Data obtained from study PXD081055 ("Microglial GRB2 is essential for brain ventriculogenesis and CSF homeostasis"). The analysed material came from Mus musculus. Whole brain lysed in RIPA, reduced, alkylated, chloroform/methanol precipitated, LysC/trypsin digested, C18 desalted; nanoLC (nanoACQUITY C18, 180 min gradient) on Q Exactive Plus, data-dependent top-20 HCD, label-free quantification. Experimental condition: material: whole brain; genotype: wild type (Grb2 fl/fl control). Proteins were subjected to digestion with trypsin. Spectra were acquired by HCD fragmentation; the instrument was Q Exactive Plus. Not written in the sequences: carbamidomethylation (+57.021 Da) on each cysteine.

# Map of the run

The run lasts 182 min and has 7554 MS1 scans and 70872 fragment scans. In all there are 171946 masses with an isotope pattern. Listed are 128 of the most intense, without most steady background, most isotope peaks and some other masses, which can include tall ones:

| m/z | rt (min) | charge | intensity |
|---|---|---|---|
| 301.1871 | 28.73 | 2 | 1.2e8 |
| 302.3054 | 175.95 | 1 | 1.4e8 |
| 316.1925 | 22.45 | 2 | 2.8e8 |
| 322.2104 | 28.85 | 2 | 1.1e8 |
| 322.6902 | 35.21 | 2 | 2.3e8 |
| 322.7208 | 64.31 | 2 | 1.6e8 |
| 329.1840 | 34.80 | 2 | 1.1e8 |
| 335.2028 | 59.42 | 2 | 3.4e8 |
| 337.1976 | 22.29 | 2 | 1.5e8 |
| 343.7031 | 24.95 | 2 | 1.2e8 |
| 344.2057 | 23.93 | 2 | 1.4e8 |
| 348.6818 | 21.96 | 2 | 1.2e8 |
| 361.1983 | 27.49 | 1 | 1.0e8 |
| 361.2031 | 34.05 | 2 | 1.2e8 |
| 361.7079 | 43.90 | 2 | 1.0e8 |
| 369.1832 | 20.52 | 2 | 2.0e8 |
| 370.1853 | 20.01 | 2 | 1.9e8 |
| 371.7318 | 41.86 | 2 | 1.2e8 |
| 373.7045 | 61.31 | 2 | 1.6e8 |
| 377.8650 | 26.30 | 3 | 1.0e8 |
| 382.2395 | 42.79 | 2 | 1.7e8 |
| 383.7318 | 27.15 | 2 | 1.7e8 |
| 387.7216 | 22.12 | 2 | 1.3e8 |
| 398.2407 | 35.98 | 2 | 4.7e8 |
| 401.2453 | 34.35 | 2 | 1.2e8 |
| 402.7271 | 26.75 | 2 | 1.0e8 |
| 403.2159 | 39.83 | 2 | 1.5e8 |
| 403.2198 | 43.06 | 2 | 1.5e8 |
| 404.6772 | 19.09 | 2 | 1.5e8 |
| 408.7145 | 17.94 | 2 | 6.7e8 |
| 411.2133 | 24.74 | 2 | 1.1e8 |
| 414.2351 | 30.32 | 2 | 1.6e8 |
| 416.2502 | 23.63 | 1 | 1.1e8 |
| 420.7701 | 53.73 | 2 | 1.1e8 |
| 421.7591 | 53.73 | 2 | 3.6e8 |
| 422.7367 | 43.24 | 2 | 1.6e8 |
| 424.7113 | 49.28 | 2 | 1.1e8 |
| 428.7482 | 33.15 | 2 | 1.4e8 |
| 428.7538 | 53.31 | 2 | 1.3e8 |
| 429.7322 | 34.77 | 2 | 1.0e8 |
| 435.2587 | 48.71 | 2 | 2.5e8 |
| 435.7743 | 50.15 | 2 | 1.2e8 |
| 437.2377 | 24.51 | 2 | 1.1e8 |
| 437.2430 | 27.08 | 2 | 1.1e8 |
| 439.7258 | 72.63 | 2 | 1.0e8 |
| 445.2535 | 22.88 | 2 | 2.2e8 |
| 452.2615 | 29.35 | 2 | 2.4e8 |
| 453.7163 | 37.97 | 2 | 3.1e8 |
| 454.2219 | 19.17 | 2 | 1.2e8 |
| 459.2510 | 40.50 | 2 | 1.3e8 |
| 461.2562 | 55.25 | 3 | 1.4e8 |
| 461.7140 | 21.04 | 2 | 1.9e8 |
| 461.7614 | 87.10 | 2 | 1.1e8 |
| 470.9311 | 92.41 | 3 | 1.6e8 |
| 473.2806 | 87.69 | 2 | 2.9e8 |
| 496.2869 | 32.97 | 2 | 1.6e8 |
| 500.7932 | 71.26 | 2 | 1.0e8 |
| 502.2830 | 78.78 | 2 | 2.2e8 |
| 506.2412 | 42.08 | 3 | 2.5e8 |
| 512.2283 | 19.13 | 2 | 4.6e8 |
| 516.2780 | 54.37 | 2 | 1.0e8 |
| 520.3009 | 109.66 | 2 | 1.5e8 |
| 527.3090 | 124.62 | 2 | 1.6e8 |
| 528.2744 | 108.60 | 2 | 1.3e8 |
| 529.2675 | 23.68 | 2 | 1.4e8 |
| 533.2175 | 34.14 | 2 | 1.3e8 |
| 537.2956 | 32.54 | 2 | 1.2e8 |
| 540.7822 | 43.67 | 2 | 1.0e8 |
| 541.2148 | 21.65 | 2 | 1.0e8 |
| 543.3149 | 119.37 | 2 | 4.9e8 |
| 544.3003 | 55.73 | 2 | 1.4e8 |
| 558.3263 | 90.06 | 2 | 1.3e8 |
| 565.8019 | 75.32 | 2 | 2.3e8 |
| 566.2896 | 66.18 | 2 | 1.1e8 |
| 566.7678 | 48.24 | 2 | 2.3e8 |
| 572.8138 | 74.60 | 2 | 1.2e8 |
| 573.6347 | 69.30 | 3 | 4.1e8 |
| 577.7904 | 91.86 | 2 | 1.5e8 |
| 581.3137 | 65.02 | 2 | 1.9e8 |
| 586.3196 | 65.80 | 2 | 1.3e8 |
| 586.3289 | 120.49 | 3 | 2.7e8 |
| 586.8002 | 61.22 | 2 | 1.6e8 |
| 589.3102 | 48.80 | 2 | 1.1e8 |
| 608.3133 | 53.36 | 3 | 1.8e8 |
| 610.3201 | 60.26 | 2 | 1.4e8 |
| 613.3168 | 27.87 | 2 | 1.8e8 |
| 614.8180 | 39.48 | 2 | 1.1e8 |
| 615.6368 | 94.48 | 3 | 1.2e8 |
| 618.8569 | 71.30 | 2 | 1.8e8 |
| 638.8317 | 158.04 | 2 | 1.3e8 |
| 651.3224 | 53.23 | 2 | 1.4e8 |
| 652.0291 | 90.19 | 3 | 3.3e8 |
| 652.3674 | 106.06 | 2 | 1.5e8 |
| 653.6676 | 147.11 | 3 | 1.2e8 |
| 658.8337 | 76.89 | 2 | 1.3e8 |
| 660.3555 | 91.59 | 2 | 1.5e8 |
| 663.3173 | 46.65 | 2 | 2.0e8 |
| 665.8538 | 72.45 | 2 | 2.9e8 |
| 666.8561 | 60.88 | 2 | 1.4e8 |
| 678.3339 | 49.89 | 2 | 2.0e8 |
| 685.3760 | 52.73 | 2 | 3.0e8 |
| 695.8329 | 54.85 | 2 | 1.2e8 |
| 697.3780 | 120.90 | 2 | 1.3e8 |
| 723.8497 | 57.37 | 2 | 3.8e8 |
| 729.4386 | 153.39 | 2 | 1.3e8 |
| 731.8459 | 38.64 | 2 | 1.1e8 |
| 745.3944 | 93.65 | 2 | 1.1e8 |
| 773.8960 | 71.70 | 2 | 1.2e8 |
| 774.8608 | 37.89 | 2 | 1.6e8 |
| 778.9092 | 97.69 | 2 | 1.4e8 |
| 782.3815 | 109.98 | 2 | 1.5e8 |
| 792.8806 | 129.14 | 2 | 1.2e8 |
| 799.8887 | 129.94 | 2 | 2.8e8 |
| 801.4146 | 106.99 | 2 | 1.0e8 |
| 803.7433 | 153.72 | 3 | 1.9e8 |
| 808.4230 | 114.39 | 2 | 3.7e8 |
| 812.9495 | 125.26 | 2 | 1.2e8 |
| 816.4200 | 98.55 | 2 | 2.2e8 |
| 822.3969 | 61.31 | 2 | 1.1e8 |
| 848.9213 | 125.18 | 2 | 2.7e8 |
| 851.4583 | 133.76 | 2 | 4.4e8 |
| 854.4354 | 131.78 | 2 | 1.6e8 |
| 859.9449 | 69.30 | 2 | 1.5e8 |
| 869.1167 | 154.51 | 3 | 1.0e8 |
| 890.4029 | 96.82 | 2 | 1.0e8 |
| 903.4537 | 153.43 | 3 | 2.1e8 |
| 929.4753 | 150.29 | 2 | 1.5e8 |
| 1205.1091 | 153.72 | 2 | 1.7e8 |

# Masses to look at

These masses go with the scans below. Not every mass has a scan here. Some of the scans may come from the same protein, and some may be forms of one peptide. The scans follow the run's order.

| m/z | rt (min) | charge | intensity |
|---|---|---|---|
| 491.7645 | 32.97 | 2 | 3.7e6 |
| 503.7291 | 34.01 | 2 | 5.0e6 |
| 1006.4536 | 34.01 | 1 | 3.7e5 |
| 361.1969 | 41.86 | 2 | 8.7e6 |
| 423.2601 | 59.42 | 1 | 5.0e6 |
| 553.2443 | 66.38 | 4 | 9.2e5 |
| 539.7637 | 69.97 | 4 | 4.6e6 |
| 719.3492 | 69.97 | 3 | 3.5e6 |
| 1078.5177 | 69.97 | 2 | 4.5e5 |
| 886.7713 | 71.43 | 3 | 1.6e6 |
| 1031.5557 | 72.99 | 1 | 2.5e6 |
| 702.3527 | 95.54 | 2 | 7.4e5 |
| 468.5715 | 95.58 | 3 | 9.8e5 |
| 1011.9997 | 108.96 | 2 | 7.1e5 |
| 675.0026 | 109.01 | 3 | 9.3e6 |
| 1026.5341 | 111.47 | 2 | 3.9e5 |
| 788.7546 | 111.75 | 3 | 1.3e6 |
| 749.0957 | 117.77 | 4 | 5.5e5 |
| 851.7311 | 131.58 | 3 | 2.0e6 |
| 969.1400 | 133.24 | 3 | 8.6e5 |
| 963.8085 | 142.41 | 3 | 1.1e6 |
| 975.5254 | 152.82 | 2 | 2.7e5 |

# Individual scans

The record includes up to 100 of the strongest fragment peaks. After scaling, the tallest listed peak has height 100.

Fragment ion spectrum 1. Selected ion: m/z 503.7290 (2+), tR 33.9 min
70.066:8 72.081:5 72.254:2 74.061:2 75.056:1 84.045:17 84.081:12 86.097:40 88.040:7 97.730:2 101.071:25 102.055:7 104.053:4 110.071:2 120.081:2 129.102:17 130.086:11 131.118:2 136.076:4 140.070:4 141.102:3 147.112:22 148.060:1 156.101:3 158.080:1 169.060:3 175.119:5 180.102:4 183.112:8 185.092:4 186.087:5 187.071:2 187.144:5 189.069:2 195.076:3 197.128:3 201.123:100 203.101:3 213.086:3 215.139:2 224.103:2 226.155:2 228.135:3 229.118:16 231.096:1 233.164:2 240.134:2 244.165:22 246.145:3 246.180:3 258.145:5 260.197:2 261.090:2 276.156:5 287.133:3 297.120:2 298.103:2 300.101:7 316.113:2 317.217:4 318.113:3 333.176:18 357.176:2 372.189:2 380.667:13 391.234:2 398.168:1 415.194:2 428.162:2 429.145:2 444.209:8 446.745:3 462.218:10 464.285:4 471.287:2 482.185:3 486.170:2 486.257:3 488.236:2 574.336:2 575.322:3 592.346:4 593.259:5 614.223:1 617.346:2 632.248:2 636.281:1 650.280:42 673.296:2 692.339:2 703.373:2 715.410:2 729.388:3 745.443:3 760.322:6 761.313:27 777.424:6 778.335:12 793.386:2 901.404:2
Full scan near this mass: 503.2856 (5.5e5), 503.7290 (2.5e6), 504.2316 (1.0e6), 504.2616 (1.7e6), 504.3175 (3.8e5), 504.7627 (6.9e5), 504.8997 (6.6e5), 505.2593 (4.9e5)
Annotated peaks: 147.11 y1 | 276.16 y2 | 333.18 y3 | 462.22 y4 | 593.26 y5 | 650.28 y6 | 778.34 y7 | 229.12 b2 | 357.18 b3 | 129.10 y1-H2O | 130.09 y1-NH3 | 258.15 y2-H2O | 444.21 y4-H2O | 760.32 y7-H2O | 761.31 y7-NH3 | 380.67 y7-H2O²⁺ | 88.04 a1 | 201.12 a2 | 169.06 int. EG-H2O | 186.09 int. QG | 187.07 int. EG | 189.07 int. GM | 261.09 int. ME | 298.10 int. EGE-H2O | 300.10 int. GME-H2O | 316.11 int. EGE | 318.11 int. GME | 84.05 imm(E-H2O) | 84.08 imm(K-NH3) | 86.10 imm(L/I) | 101.07 imm(Q) | 102.06 imm(E) | 104.05 imm(M)
Interpretation: DLQGMEGEK (very high, 99%)
Likely interfering peptide: ETGQQFAVK/2 at m/z 504.26, with 231.10 b2 | 246.18 y2 | 317.22 y3 | 464.29 y4 | 592.35 y5 | 777.42 y7

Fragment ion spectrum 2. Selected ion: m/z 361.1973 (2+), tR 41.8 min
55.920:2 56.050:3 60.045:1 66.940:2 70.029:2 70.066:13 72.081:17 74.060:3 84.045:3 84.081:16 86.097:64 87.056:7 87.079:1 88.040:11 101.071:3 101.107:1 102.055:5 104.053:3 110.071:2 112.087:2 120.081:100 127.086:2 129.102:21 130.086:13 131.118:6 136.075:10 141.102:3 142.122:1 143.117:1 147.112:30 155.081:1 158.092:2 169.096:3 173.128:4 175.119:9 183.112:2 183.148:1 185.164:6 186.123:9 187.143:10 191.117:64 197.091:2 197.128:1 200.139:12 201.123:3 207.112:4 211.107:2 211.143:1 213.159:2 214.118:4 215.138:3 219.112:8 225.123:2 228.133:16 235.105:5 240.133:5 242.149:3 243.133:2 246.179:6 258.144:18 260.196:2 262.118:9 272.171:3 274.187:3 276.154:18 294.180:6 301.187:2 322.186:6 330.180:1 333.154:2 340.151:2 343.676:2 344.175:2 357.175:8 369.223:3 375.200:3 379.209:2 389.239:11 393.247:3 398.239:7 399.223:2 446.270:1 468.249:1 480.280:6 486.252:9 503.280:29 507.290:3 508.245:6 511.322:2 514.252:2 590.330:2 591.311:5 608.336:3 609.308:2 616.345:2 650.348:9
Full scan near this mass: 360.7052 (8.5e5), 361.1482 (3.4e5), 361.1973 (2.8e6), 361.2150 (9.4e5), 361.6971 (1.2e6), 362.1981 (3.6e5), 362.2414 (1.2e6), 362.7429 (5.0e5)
Annotated peaks: 147.11 y1 | 260.20 y2 | 389.24 y3 | 503.28 y5 | 650.35 y6 | 219.11 b2 | 333.15 b4 | 129.10 y1-H2O | 130.09 y1-NH3 | 486.25 y5-NH3 | 191.12 a2 | 215.14 int. EI-CO | 225.12 int. EI-H2O | 243.13 int. EI | 262.12 int. FGG | 357.18 int. GGEI | 84.05 imm(E-H2O) | 84.08 imm(K-NH3) | 86.10 imm(L/I) | 101.11 imm(K) | 102.06 imm(E) | 120.08 imm(F)
Interpretation: AFGGEIK (very high, 98%)

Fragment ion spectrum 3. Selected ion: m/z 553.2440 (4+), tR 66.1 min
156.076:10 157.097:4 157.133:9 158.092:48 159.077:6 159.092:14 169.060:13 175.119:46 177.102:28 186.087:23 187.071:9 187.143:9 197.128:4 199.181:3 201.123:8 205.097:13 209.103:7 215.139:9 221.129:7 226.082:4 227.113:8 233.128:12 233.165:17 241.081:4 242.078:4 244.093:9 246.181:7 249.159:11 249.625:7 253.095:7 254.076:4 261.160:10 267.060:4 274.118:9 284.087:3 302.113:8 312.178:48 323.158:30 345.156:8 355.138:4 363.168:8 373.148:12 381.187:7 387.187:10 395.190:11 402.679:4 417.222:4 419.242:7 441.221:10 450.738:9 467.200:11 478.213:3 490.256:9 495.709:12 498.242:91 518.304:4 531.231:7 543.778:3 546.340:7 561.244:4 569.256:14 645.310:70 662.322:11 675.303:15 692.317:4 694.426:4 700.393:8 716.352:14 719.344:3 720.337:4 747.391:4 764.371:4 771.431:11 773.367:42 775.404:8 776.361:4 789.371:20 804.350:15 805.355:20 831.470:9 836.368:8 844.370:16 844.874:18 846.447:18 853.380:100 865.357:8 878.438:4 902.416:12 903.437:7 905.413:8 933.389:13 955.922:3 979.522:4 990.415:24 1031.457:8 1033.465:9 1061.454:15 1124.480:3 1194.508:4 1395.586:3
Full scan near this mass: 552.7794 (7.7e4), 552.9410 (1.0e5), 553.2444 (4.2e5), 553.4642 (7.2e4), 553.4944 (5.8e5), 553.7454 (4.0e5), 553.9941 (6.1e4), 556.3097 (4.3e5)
Annotated peaks: 175.12 y1 | 312.18 y2 | 441.22 y3 | 498.24 y4 | 249.63 y4²⁺ | 645.31 y5 | 323.16 y5²⁺ | 716.35 y6 | 773.37 y7 | 387.19 y7²⁺ | 902.42 y8 | 1031.46 y9 | 853.38 y14²⁺ | 569.26 y14³⁺ | 478.21 y16⁴⁺ | 186.09 b2 | 844.37 y14-H2O²⁺ | 844.87 y14-NH3²⁺ | 169.06 b2-NH3 | 284.09 b3-NH3 | 158.09 a2 | 159.08 int. AN(deam)-CO | 177.10 int. GF-CO | 187.07 int. AN(deam) | 205.10 int. GF | 244.09 int. AN(deam)G | 417.22 int. PYR | 804.35 int. PYREEE
Interpretation: NAN(deam)GFPYREEEEGAFGEHR (high, 85%); else N(deam)ANGFPYREEEEGAFGEHR (very low, 5%)

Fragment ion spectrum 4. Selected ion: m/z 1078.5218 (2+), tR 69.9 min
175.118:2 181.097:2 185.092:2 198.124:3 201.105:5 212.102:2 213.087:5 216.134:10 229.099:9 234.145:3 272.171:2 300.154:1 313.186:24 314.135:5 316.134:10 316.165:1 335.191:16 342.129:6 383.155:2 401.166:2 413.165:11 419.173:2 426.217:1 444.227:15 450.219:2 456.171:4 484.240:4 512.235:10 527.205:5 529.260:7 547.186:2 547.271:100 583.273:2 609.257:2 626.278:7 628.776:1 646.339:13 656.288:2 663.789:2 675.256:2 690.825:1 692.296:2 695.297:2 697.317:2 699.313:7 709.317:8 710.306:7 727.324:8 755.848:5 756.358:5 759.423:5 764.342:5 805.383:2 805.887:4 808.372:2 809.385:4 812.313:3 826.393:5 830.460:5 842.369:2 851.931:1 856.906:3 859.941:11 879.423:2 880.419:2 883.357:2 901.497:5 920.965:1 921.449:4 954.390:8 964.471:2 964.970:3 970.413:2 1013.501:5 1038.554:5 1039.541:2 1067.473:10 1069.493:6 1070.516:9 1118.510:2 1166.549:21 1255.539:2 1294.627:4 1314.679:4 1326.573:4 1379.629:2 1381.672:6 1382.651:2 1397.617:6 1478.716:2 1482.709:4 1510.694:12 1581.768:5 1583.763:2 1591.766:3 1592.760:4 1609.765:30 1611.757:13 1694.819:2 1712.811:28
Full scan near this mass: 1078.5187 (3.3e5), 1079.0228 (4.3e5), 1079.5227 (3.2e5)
Annotated peaks: 234.15 y2 | 335.19 y3 | 450.22 y4 | 547.27 y5 | 646.34 y6 | 759.42 y7 | 830.46 y8 | 901.50 y9 | 1038.55 y10 | 1314.68 y12 | 1712.81 y16 | 856.91 y16²⁺ | 920.97 y17²⁺ | 964.47 y18²⁺ | 229.10 b2 | 316.13 b3 | 444.23 b4 | 842.37 b8 | 1255.54 b11 | 1326.57 b12 | 663.79 b12²⁺ | 1397.62 b13 | 699.31 b13²⁺ | 1510.69 b14 | 755.85 b14²⁺ | 1609.77 b15 | 805.38 b15²⁺ | 216.13 y2-H2O | 529.26 y5-H2O | 426.22 b4-H2O | 1591.77 b15-H2O | 201.11 a2 | 1482.71 a14 | 1581.77 a15 | 185.09 int. PS | 213.09 int. PD | 313.19 int. PSK | 314.14 int. PDT | 401.17 int. PDTS | 675.26 int. PGEDFE | 964.97 y18²⁺ isotope | 1592.76 b15-H2O isotope
Interpretation: MPSKPGEDFEHAALVPDTSK (very high, 99%)

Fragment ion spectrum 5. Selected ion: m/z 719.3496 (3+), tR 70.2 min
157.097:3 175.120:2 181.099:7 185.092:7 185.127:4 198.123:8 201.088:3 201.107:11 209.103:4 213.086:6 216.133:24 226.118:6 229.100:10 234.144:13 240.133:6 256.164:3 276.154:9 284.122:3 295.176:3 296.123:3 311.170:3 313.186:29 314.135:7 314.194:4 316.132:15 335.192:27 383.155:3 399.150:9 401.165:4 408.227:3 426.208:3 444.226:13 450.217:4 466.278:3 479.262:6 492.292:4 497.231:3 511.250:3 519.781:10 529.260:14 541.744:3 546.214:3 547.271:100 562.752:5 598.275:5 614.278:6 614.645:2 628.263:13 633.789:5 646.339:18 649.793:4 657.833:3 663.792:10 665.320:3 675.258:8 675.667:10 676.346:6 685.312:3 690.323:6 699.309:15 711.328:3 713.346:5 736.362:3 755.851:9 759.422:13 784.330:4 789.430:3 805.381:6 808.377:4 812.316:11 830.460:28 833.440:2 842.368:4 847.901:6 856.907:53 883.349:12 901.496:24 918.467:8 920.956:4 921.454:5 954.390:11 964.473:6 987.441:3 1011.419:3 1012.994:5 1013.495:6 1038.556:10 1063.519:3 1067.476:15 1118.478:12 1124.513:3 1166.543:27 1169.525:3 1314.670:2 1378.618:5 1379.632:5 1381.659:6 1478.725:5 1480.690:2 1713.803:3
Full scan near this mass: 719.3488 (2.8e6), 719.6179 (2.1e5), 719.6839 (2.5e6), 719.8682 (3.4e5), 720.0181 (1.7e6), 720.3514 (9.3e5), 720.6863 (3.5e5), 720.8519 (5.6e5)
Same neutral mass as scan 4, at another charge and at about the same time. The peaks in common include that scan's y7, y8, y9, y10, y12, y16²⁺, y17²⁺ and y18²⁺.
Annotated peaks: 234.14 y2 | 335.19 y3 | 450.22 y4 | 547.27 y5 | 646.34 y6 | 759.42 y7 | 830.46 y8 | 901.50 y9 | 1038.56 y10 | 519.78 y10²⁺ | 1314.67 y12 | 657.83 y12²⁺ | 808.38 y15²⁺ | 856.91 y16²⁺ | 920.96 y17²⁺ | 964.47 y18²⁺ | 1012.99 y19²⁺ | 675.67 y19³⁺ | 229.10 b2 | 316.13 b3 | 444.23 b4 | 842.37 b8 | 1118.48 b10 | 663.79 b12²⁺ | 699.31 b13²⁺ | 755.85 b14²⁺ | 805.38 b15²⁺ | 216.13 y2-H2O | 529.26 y5-H2O | 847.90 y16-H2O²⁺ | 201.11 a2 | 713.35 parent-H2O³⁺ | 157.10 int. PS-CO | 185.09 int. PS | 185.13 int. AL | 209.10 int. HA | 213.09 int. PD | 256.16 int. AAL | 284.12 int. PGE | 295.18 int. PSK-H2O | 296.12 int. PDT-H2O | 313.19 int. PSK | 314.14 int. PDT | 399.15 int. PGED | 401.17 int. PDTS | 546.21 int. PGEDF | 675.26 int. PGEDFE | 921.45 y17²⁺ isotope | 1013.50 y19²⁺ isotope
Interpretation: MPSKPGEDFEHAALVPDTSK (very high, 99%)

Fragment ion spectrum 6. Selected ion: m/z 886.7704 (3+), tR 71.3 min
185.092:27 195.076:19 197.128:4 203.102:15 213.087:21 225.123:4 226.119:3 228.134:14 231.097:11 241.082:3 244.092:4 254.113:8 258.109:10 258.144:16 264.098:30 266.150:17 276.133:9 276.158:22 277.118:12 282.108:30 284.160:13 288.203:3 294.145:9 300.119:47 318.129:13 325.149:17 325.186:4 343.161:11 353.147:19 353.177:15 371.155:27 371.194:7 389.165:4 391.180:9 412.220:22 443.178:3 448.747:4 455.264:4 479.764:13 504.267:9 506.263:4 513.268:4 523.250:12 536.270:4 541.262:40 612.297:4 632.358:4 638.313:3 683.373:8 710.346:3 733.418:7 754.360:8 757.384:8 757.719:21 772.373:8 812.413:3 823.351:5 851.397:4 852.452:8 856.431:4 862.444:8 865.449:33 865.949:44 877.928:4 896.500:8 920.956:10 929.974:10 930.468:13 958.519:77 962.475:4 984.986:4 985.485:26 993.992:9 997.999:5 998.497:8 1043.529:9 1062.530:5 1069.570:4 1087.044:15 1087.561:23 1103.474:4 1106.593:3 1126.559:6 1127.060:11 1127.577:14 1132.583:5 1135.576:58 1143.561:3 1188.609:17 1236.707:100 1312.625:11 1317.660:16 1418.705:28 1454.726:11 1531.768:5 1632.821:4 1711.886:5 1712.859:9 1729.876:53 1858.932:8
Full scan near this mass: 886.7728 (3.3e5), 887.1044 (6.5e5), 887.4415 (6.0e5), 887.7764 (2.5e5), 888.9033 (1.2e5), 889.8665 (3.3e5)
Annotated peaks: 276.16 y2 | 391.18 y3 | 504.27 y4 | 632.36 y5 | 733.42 y6 | 958.52 y8 | 479.76 y8²⁺ | 1087.56 y9 | 1188.61 y10 | 1317.66 y11 | 1418.71 y12 | 1531.77 y13 | 1632.82 y14 | 1729.88 y15 | 865.45 y15²⁺ | 1858.93 y16 | 929.97 y16²⁺ | 993.99 y17²⁺ | 1043.53 y18²⁺ | 1087.04 y19²⁺ | 1135.58 y20²⁺ | 231.10 b2 | 318.13 b3 | 389.17 b4 | 258.14 y2-H2O | 1069.57 y9-H2O | 757.38 y13-H2O²⁺ | 1711.89 y15-H2O | 1712.86 y15-NH3 | 856.43 y15-H2O²⁺ | 920.96 y16-H2O²⁺ | 984.99 y17-H2O²⁺ | 985.49 y17-NH3²⁺ | 1126.56 y20-H2O²⁺ | 1127.06 y20-NH3²⁺ | 213.09 b2-H2O | 300.12 b3-H2O | 371.16 b4-H2O | 203.10 a2 | 185.09 int. PS | 226.12 int. PQ | 228.13 int. VQ | 258.11 int. QE | 266.15 int. PSV-H2O | 284.16 int. PSV | 343.16 int. SAPS | 412.22 int. PSVQ | 455.26 int. PQTK | 541.26 int. PSVQE | 638.31 int. PSVQEP | 683.37 int. PQTKLD | 865.95 y15²⁺ isotope
Interpretation: ETSAPSVQEPTLTETEPQTKLDEK (very high, 99%)

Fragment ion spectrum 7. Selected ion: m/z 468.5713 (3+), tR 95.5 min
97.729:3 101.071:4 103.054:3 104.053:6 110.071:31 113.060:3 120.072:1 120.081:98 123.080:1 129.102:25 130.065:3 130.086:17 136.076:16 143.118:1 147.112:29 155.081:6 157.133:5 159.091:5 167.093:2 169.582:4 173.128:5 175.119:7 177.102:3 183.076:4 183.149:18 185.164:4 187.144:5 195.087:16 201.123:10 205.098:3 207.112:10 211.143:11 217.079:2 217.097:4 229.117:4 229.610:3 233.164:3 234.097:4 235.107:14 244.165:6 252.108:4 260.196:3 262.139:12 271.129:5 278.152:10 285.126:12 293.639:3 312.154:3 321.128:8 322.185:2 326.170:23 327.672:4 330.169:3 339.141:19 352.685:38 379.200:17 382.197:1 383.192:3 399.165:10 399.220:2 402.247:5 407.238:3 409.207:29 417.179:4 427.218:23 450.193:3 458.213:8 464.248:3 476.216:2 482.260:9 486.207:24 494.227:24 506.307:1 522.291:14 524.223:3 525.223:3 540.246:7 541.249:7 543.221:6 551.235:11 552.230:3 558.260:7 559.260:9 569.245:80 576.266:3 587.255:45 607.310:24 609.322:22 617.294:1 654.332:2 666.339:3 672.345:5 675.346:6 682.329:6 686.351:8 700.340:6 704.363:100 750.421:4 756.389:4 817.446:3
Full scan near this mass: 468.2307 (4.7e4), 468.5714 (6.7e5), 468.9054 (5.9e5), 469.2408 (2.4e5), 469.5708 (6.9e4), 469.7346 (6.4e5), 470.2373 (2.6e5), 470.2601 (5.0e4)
Annotated peaks: 147.11 y1 | 278.15 y2 | 379.20 y3 | 494.23 y4 | 607.31 y5 | 704.36 y6 | 352.69 y6²⁺ | 817.45 y7 | 195.09 b2 | 252.11 b3 | 339.14 b4 | 486.21 b5 | 587.26 b6 | 700.34 b7 | 129.10 y1-H2O | 130.09 y1-NH3 | 476.22 y4-H2O | 686.35 y6-H2O | 234.10 b3-H2O | 321.13 b4-H2O | 569.25 b6-H2O | 285.13 b6-H2O²⁺ | 682.33 b7-H2O | 167.09 a2 | 458.21 a5 | 559.26 a6 | 672.35 a7 | 183.15 int. LP-CO | 201.12 int. LD-CO | 207.11 int. SF-CO | 211.14 int. LP | 217.10 int. SF-H2O | 229.12 int. LD | 235.11 int. SF | 326.17 int. PLD | 427.22 int. PLDT | 558.26 int. PLDTM | 104.05 imm(M) | 110.07 imm(H) | 120.08 imm(F)
Interpretation: HGGSFTLPLDTMK (very high, 99%)

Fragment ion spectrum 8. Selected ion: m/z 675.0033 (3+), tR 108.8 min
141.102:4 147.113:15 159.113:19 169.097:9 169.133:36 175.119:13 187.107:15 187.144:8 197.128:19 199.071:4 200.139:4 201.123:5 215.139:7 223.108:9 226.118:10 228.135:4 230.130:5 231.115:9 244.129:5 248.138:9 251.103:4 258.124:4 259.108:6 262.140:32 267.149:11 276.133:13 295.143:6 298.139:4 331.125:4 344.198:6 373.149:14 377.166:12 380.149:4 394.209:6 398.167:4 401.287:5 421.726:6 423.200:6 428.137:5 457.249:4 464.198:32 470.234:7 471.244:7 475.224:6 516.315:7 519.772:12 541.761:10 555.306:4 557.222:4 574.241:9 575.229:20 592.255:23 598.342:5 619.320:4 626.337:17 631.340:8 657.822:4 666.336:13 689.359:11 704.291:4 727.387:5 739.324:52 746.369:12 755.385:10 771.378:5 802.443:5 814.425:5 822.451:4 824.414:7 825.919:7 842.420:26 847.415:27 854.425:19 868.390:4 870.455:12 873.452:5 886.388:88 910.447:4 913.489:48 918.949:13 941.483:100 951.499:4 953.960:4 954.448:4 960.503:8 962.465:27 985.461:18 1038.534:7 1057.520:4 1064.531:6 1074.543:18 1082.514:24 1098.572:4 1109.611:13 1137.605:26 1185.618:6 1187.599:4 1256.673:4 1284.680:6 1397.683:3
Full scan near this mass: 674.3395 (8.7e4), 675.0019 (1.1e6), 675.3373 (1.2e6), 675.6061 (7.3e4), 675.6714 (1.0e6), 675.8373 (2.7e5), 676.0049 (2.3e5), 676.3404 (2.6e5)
Annotated peaks: 147.11 y1 | 262.14 y2 | 377.17 y3 | 464.20 y4 | 592.26 y5 | 739.32 y6 | 886.39 y7 | 985.46 y8 | 1082.51 y9 | 541.76 y9²⁺ | 1397.68 y12 | 825.92 y14²⁺ | 854.43 y15²⁺ | 918.95 y16²⁺ | 962.47 y17²⁺ | 187.11 b2 | 941.48 b9 | 471.24 b9²⁺ | 1038.53 b10 | 519.77 b10²⁺ | 1137.61 b11 | 1284.68 b12 | 244.13 y2-H2O | 574.24 y5-H2O | 575.23 y5-NH3 | 868.39 y7-H2O | 953.96 y17-NH3²⁺ | 169.10 b2-H2O | 298.14 b3-H2O | 159.11 a2 | 913.49 a9 | 1109.61 a11 | 1256.67 a12 | 169.13 int. PV-CO | 197.13 int. PV | 248.14 int. FQ-CO | 267.15 int. FF-CO | 276.13 int. FQ | 295.14 int. FF | 331.13 int. QSD | 344.20 int. PVF | 394.21 int. VFF | 423.20 int. FFQ | 619.32 int. PVFFQ
Interpretation: VSEGPRPFAPVFFQSDDK (very high, 99%)

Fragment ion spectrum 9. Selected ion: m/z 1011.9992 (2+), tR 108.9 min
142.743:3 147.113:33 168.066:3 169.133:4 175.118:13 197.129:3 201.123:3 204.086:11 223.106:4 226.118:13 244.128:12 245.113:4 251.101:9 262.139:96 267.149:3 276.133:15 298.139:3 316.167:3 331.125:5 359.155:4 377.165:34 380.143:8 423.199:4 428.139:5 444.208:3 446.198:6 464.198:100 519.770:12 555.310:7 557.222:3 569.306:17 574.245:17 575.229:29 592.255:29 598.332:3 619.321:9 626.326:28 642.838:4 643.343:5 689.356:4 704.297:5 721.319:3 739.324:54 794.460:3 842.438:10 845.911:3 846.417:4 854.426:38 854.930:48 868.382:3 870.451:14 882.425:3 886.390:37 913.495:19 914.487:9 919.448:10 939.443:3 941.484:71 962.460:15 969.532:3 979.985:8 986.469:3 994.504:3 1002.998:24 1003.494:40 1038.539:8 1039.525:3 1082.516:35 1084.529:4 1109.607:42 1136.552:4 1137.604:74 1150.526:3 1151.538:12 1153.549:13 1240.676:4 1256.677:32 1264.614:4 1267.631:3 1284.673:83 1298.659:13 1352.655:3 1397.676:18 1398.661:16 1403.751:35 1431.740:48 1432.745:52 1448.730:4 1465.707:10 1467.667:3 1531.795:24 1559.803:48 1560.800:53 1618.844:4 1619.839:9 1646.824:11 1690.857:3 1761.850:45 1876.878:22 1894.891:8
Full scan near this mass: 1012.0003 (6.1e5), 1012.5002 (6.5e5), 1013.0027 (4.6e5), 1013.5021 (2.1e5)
The same neutral mass as scan 8, in a different charge state and at about the same time. Shared peaks include that scan's y4, y5, y6, y7, y9, y12, y15²⁺ and y17²⁺.
Annotated peaks: 147.11 y1 | 262.14 y2 | 377.17 y3 | 464.20 y4 | 592.26 y5 | 739.32 y6 | 886.39 y7 | 1082.52 y9 | 1153.55 y10 | 1397.68 y12 | 854.43 y15²⁺ | 962.46 y17²⁺ | 626.33 b6 | 870.45 b8 | 941.48 b9 | 1038.54 b10 | 519.77 b10²⁺ | 1137.60 b11 | 569.31 b11²⁺ | 1284.67 b12 | 642.84 b12²⁺ | 1431.74 b13 | 1559.80 b14 | 1646.82 b15 | 1761.85 b16 | 1876.88 b17 | 244.13 y2-H2O | 245.11 y2-NH3 | 359.16 y3-H2O | 574.25 y5-H2O | 575.23 y5-NH3 | 721.32 y6-H2O | 868.38 y7-H2O | 845.91 y15-NH3²⁺ | 298.14 b3-H2O | 1267.63 b12-NH3 | 598.33 a6 | 1109.61 a11 | 1256.68 a12 | 1403.75 a13 | 1531.80 a14 | 1618.84 a15 | 1003.00 parent-H2O²⁺ | 1003.49 parent-NH3²⁺ | 169.13 int. PV-CO | 197.13 int. PV | 276.13 int. FQ | 316.17 int. PFA | 331.13 int. QSD | 423.20 int. FFQ | 619.32 int. PVFFQ | 643.34 b12²⁺ isotope | 846.42 y15-NH3²⁺ isotope | 854.93 y15²⁺ isotope | 1432.75 b13 isotope | 1560.80 b14 isotope
Interpretation: VSEGPRPFAPVFFQSDDK (very high, 99%)

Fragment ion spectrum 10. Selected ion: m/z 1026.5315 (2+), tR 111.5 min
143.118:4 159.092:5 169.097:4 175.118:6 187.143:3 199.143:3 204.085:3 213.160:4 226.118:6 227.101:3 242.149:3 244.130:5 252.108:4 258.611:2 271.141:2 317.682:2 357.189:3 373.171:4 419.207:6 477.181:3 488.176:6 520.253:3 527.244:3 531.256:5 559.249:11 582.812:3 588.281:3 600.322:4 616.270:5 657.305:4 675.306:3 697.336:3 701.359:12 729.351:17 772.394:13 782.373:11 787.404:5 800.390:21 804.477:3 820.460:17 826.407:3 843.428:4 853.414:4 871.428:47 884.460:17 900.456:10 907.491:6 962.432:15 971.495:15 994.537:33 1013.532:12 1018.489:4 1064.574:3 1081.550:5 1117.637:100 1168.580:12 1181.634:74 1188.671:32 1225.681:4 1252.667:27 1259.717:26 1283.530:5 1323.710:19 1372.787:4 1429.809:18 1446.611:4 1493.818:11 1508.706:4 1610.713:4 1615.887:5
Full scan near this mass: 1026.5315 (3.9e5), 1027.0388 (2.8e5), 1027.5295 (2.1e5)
Annotated peaks: 175.12 y1 | 419.21 y3 | 520.25 y4 | 787.40 y7 | 884.46 y8 | 971.50 y9 | 1181.63 y11 | 1252.67 y12 | 1323.71 y13 | 1493.82 y15 | 244.13 b2 | 373.17 b3 | 559.25 b4 | 616.27 b5 | 729.35 b6 | 800.39 b7 | 871.43 b8 | 1081.55 b10 | 1168.58 b11 | 820.46 y8-CH4SO | 907.49 y9-CH4SO | 1117.64 y11-CH4SO | 582.81 y11-NH3²⁺ | 1188.67 y12-CH4SO | 1372.79 y14-CH4SO | 1429.81 y15-CH4SO | 1615.89 y16-CH4SO | 226.12 b2-H2O | 227.10 b2-NH3 | 782.37 b7-H2O | 853.41 b8-H2O | 701.36 b14-H2O²⁺ | 531.26 a4 | 772.39 a7 | 843.43 a8 | 169.10 int. AP | 242.15 int. GLA | 357.19 int. WGL | 488.18 int. DEWG | 159.09 imm(W)
Interpretation: KDEWGLAAPISPGPLTPM(ox)R (very high, 99%)

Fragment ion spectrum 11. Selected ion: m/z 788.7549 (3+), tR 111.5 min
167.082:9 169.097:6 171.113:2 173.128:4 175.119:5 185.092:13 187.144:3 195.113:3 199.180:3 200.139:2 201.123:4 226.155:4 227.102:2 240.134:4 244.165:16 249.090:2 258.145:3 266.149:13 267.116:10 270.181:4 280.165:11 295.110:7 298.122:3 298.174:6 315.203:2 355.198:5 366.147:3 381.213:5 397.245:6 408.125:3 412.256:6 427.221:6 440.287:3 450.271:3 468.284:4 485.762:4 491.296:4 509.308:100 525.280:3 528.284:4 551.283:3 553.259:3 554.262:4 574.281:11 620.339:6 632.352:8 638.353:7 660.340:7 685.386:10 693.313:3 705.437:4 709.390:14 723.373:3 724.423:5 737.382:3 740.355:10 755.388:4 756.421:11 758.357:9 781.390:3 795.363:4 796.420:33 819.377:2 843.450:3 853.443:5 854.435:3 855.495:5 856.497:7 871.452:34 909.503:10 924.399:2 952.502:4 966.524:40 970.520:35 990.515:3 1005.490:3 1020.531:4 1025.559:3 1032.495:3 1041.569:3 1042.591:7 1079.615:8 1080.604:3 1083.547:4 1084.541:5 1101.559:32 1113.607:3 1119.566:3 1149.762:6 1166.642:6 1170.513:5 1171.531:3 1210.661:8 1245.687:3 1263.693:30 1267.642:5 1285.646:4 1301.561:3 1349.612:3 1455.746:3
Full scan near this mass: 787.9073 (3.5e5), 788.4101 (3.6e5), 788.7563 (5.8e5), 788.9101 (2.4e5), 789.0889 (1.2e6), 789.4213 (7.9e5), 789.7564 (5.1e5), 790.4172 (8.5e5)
Annotated peaks: 244.17 y2 | 315.20 y3 | 412.26 y4 | 509.31 y5 | 638.35 y6 | 709.39 y7 | 355.20 y7²⁺ | 796.42 y8 | 909.50 y9 | 966.52 y10 | 1079.62 y11 | 1166.64 y12 | 1263.69 y13 | 632.35 y13²⁺ | 574.28 b5 | 871.45 b8 | 970.52 b9 | 485.76 b9²⁺ | 1101.56 b10 | 551.28 b10²⁺ | 1285.65 b12 | 1455.75 b14 | 226.16 y2-H2O | 298.17 y3-NH3 | 620.34 y6-H2O | 1245.69 y13-H2O | 240.13 b2-NH3 | 740.36 b7-H2O | 853.44 b8-H2O | 427.22 b8-H2O²⁺ | 952.50 b9-H2O | 1083.55 b10-H2O | 1084.54 b10-NH3 | 1267.64 b12-H2O | 167.08 int. PS-H2O | 169.10 int. PA | 171.11 int. IG | 173.13 int. SI-CO | 185.09 int. PS | 195.11 int. PP | 201.12 int. SI | 227.10 int. EP | 258.15 int. SIG | 266.15 int. PPA | 397.25 int. PSIV | 468.28 int. PSIGL | 528.28 int. PSIVM
Interpretation: KQSTEPSIVMPSIGLSAEPPAPK (very high, 99%)

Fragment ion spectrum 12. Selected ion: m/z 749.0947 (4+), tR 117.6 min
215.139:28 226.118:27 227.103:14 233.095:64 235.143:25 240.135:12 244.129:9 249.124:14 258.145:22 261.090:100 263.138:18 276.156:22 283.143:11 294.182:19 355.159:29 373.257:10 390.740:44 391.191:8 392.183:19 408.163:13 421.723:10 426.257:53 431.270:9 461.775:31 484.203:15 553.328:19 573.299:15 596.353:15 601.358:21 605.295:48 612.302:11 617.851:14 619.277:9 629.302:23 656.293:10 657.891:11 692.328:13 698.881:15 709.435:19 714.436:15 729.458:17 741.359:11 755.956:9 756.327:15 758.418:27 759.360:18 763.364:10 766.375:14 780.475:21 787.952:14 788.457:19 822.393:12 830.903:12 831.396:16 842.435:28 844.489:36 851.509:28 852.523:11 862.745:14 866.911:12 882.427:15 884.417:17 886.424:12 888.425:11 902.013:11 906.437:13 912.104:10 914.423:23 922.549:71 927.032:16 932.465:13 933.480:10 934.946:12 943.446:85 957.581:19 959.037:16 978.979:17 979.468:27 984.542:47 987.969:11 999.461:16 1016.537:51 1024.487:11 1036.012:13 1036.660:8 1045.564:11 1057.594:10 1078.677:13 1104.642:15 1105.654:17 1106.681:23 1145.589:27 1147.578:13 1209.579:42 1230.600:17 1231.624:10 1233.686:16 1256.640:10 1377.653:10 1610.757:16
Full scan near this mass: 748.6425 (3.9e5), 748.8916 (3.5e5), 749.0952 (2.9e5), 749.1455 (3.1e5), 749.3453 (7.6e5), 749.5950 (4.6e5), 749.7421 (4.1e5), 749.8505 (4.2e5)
Annotated peaks: 294.18 y2 | 756.33 y6 | 884.42 y7 | 999.46 y8 | 1209.58 y10 | 605.30 y10²⁺ | 822.39 y14²⁺ | 914.42 y16²⁺ | 987.97 y17²⁺ | 862.75 y22³⁺ | 261.09 b2 | 408.16 b3 | 692.33 y6-CH4SO | 1145.59 y10-CH4SO | 573.30 y10-CH4SO²⁺ | 882.43 y16-CH4SO²⁺ | 233.10 a2
Interpretation: MEFPEQEKFPSSFAEPLDKGEM(ox)EFK (high, 90%)

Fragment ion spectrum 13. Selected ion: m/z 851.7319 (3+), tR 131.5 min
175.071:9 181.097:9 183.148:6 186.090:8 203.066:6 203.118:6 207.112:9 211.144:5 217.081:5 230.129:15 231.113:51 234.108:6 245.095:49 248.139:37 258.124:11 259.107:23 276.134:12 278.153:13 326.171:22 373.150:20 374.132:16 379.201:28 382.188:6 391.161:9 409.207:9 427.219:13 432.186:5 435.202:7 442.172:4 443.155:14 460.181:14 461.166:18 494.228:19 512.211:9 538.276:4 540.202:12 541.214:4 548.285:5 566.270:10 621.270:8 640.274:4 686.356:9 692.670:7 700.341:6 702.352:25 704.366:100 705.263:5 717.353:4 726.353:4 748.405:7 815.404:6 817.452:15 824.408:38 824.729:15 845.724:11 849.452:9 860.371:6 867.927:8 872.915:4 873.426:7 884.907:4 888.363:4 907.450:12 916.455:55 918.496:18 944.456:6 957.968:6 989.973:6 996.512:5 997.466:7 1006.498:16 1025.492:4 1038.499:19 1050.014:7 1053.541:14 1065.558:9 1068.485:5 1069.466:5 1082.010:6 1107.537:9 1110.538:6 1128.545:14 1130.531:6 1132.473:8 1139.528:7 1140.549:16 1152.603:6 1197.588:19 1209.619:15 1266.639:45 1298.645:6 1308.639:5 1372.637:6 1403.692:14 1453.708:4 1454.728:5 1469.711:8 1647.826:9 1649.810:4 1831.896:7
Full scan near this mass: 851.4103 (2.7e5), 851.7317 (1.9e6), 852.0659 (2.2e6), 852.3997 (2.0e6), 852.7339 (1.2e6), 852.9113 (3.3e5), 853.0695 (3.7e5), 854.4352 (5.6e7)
Relative to scan 7, this peptide measures about 1149.48 Da heavier. Shared peaks include that scan's y2, y3, y4, y6 and y7.
Annotated peaks: 278.15 y2 | 379.20 y3 | 494.23 y4 | 704.37 y6 | 817.45 y7 | 918.50 y8 | 1065.56 y9 | 1152.60 y10 | 1209.62 y11 | 1266.64 y12 | 1403.69 y13 | 702.35 y13²⁺ | 1647.83 y15 | 824.41 y15²⁺ | 867.93 y16²⁺ | 1831.90 y17 | 916.46 y17²⁺ | 989.97 y18²⁺ | 1038.50 y19²⁺ | 1082.01 y20²⁺ | 1139.53 y21²⁺ | 276.13 b2 | 391.16 b3 | 181.10 y3-H2O²⁺ | 686.36 y6-H2O | 815.40 y15-H2O²⁺ | 907.45 y17-H2O²⁺ | 957.97 y18-CH4SO²⁺ | 1006.50 y19-CH4SO²⁺ | 1050.01 y20-CH4SO²⁺ | 1130.53 y21-H2O²⁺ | 258.12 b2-H2O | 259.11 b2-NH3 | 373.15 b3-H2O | 374.13 b3-NH3 | 460.18 b4-H2O | 461.17 b4-NH3 | 888.36 b8-H2O | 1132.47 b10-H2O | 248.14 a2 | 845.72 parent-H2O³⁺ | 175.07 int. DS-CO | 183.15 int. LP-CO | 203.07 int. DS | 211.14 int. LP | 217.08 int. DT | 245.10 int. PM(ox) | 326.17 int. PLD | 382.19 int. PFH | 427.22 int. PLDT | 566.27 int. PSPFH
Interpretation: QFDSPM(ox)PSPFHGGSFTLPLDTMK (very high, 99%)

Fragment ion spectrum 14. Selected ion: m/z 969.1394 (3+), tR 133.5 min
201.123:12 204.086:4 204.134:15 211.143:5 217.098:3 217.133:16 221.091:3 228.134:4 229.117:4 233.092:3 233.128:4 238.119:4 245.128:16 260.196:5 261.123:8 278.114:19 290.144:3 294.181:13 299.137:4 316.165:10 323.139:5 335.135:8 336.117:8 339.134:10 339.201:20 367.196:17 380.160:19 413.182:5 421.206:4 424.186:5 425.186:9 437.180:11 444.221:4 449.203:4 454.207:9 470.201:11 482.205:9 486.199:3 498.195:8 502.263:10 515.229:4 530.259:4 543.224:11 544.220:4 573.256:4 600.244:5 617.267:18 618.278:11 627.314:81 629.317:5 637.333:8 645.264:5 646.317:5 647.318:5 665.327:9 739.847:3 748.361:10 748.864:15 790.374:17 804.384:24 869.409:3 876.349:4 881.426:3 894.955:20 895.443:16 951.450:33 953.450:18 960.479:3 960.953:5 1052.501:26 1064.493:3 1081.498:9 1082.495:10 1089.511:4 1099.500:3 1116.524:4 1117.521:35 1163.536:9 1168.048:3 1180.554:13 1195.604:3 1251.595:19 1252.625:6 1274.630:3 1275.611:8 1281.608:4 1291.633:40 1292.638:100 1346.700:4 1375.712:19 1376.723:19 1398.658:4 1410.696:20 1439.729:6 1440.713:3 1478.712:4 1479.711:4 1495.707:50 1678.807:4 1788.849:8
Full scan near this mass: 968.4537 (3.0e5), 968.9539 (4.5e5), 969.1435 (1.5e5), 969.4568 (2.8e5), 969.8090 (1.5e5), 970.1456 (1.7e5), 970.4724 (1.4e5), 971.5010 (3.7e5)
Annotated peaks: 290.14 y2 | 646.32 y5 | 804.38 y7 | 951.45 y8 | 1052.50 y9 | 1180.55 y10 | 1251.60 y11 | 1398.66 y12 | 1495.71 y13 | 748.36 y13²⁺ | 894.96 y16²⁺ | 229.12 b2 | 876.35 b8 | 1117.52 b10 | 1410.70 b13 | 1163.54 y10-NH3 | 1478.71 y13-NH3 | 739.85 y13-NH3²⁺ | 543.22 b5-H2O | 1099.50 b10-H2O | 647.32 b12-H2O²⁺ | 1346.70 b13-CH4SO | 201.12 a2 | 294.18 int. PPV | 316.17 int. PFA | 444.22 int. PFAQ | 748.86 y13²⁺ isotope | 1479.71 y13-NH3 isotope
Interpretation: DLQGM(ox)EGEKLPPVPFAQTFGTNLEDR (high, 90%)

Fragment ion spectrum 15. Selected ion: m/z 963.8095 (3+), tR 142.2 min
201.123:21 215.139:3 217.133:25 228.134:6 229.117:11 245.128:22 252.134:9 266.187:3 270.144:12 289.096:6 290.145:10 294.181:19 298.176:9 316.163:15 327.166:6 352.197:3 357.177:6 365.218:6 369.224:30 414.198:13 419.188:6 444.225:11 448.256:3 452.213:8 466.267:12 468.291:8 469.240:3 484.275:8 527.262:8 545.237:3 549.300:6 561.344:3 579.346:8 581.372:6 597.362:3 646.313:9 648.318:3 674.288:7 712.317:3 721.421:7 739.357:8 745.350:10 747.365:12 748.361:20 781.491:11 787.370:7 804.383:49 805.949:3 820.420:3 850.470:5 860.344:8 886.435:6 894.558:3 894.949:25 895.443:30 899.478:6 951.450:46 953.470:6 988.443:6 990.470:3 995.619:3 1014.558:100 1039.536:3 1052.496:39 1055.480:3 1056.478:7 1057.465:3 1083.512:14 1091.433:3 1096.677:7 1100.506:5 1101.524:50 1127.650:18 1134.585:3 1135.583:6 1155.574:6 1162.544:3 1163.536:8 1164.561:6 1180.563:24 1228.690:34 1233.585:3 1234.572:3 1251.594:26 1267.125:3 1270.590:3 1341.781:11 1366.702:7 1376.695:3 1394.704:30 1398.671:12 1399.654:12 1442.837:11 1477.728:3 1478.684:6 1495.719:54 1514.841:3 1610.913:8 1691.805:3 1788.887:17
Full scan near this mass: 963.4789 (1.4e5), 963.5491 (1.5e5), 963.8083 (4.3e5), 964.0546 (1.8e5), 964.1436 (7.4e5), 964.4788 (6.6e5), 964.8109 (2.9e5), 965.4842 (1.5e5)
Against scan 14, the neutral mass is about 15.99 Da lighter. The peaks in common include that scan's y8, y9, y10, y11, y12, y13, y13²⁺ and y16²⁺. Moved by the same mass: scan 14's b8 to 860.34, b10 to 1101.52, b13 to 1394.70.
Annotated peaks: 290.15 y2 | 419.19 y3 | 646.31 y5 | 747.37 y6 | 804.38 y7 | 951.45 y8 | 1052.50 y9 | 1180.56 y10 | 1251.59 y11 | 1398.67 y12 | 1495.72 y13 | 748.36 y13²⁺ | 1788.89 y16 | 894.95 y16²⁺ | 1267.13 y23²⁺ | 229.12 b2 | 357.18 b3 | 414.20 b4 | 545.24 b5 | 674.29 b6 | 860.34 b8 | 988.44 b9 | 1101.52 b10 | 648.32 b12²⁺ | 1394.70 b13 | 1162.54 y10-H2O | 1163.54 y10-NH3 | 1233.59 y11-H2O | 1234.57 y11-NH3 | 1478.68 y13-NH3 | 739.36 y13-H2O²⁺ | 886.44 y16-NH3²⁺ | 1083.51 b10-H2O | 1376.70 b13-H2O | 201.12 a2 | 1366.70 a13 | 217.13 int. PF-CO | 228.13 int. NL | 245.13 int. PF | 294.18 int. PPV | 316.16 int. PFA | 444.23 int. PFAQ | 895.44 y16²⁺ isotope
Interpretation: DLQGMEGEKLPPVPFAQTFGTNLEDR (very high, 99%)
Likely interfering peptide: LTTPATLTLPEIAASGLTR/2 at m/z 963.55, with 215.14 b2 | 484.28 b5 | 1014.56 y10 | 1228.69 y12 | 1341.78 y13 | 1610.91 y16

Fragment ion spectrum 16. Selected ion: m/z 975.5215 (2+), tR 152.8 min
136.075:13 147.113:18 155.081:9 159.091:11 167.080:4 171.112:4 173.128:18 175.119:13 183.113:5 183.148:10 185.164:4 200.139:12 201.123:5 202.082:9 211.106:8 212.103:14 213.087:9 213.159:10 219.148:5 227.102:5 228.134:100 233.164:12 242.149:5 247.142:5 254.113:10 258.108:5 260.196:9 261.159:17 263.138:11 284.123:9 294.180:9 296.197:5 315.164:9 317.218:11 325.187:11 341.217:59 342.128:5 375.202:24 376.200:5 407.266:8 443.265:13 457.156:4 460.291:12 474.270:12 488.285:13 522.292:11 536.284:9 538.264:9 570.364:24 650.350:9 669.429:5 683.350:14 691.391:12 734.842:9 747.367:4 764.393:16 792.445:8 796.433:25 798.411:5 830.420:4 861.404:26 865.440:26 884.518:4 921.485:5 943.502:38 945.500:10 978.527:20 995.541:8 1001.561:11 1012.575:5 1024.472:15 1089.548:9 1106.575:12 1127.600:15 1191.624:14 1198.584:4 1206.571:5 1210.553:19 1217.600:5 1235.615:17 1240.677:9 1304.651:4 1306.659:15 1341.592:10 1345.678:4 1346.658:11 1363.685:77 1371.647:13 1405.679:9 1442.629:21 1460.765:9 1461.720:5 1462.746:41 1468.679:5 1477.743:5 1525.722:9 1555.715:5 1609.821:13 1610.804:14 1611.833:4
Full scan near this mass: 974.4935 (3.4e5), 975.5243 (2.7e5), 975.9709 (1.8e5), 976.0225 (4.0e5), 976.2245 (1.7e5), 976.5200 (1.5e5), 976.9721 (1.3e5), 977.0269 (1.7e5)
Annotated peaks: 147.11 y1 | 260.20 y2 | 407.27 y3 | 522.29 y4 | 650.35 y5 | 764.39 y6 | 865.44 y7 | 978.53 y8 | 1106.58 y9 | 1235.62 y10 | 1306.66 y11 | 1363.69 y12 | 1462.75 y13 | 1609.82 y14 | 228.13 b2 | 341.22 b3 | 488.29 b4 | 747.37 y6-NH3 | 1089.55 y9-NH3 | 1345.68 y12-H2O | 1346.66 y12-NH3 | 211.11 b2-NH3 | 200.14 a2 | 460.29 a4 | 219.15 int. FV-CO | 233.16 int. LF-CO | 242.15 int. QL | 247.14 int. FV | 258.11 int. EQ | 261.16 int. LF | 375.20 int. NLF | 474.27 int. NLFV
Interpretation: INLFVGAEQLTNQDFLK (very high, 99%)

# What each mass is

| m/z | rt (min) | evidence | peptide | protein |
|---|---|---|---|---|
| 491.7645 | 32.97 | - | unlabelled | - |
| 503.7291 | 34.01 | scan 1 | DLQGMEGEK | Map2 |
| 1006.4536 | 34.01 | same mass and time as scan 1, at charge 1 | DLQGMEGEK | Map2 |
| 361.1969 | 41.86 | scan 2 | AFGGEIK | Cacna2d3 |
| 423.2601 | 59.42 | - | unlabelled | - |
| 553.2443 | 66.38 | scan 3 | NAN(deam)GFPYREEEEGAFGEHR (site uncertain) | Map2 |
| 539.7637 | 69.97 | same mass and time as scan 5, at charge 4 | MPSKPGEDFEHAALVPDTSK | Map2 |
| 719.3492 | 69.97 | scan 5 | MPSKPGEDFEHAALVPDTSK | Map2 |
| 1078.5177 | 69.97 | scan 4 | MPSKPGEDFEHAALVPDTSK | Map2 |
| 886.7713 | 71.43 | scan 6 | ETSAPSVQEPTLTETEPQTKLDEK | Map2 |
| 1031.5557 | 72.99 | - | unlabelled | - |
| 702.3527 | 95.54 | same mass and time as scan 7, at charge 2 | HGGSFTLPLDTMK | Map2 |
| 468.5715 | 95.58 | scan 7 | HGGSFTLPLDTMK | Map2 |
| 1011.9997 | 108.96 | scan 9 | VSEGPRPFAPVFFQSDDK | Map2 |
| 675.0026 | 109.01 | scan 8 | VSEGPRPFAPVFFQSDDK | Map2 |
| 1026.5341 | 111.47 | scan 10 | KDEWGLAAPISPGPLTPM(ox)R | Map2 |
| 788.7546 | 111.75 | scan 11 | KQSTEPSIVMPSIGLSAEPPAPK | Map2 |
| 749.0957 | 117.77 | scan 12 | MEFPEQEKFPSSFAEPLDKGEM(ox)EFK | Map2 |
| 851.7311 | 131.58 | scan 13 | QFDSPM(ox)PSPFHGGSFTLPLDTMK | Map2 |
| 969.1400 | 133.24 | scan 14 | DLQGM(ox)EGEKLPPVPFAQTFGTNLEDR | Map2 |
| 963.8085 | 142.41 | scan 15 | DLQGMEGEKLPPVPFAQTFGTNLEDR | Map2 |
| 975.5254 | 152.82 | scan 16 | INLFVGAEQLTNQDFLK | Cacna2d3 |

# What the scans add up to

- Scans 1, 3, 4, 5, 6, 7, 8, 9, 10, 11, 12, 13, 14 and 15: 11 peptides of Microtubule-associated protein 2 (Map2, P20357). These scans cover residues 44-62, 159-203, 210-258, 273-291, 306-328, 332-349 and 420-443 of its 1828 residues.
- Scans 2 and 16: 2 peptides of Voltage-dependent calcium channel subunit alpha-2/delta-3 (Cacna2d3, Q9Z1L5). These scans cover residues 48-54 and 737-753 of its 1091 residues.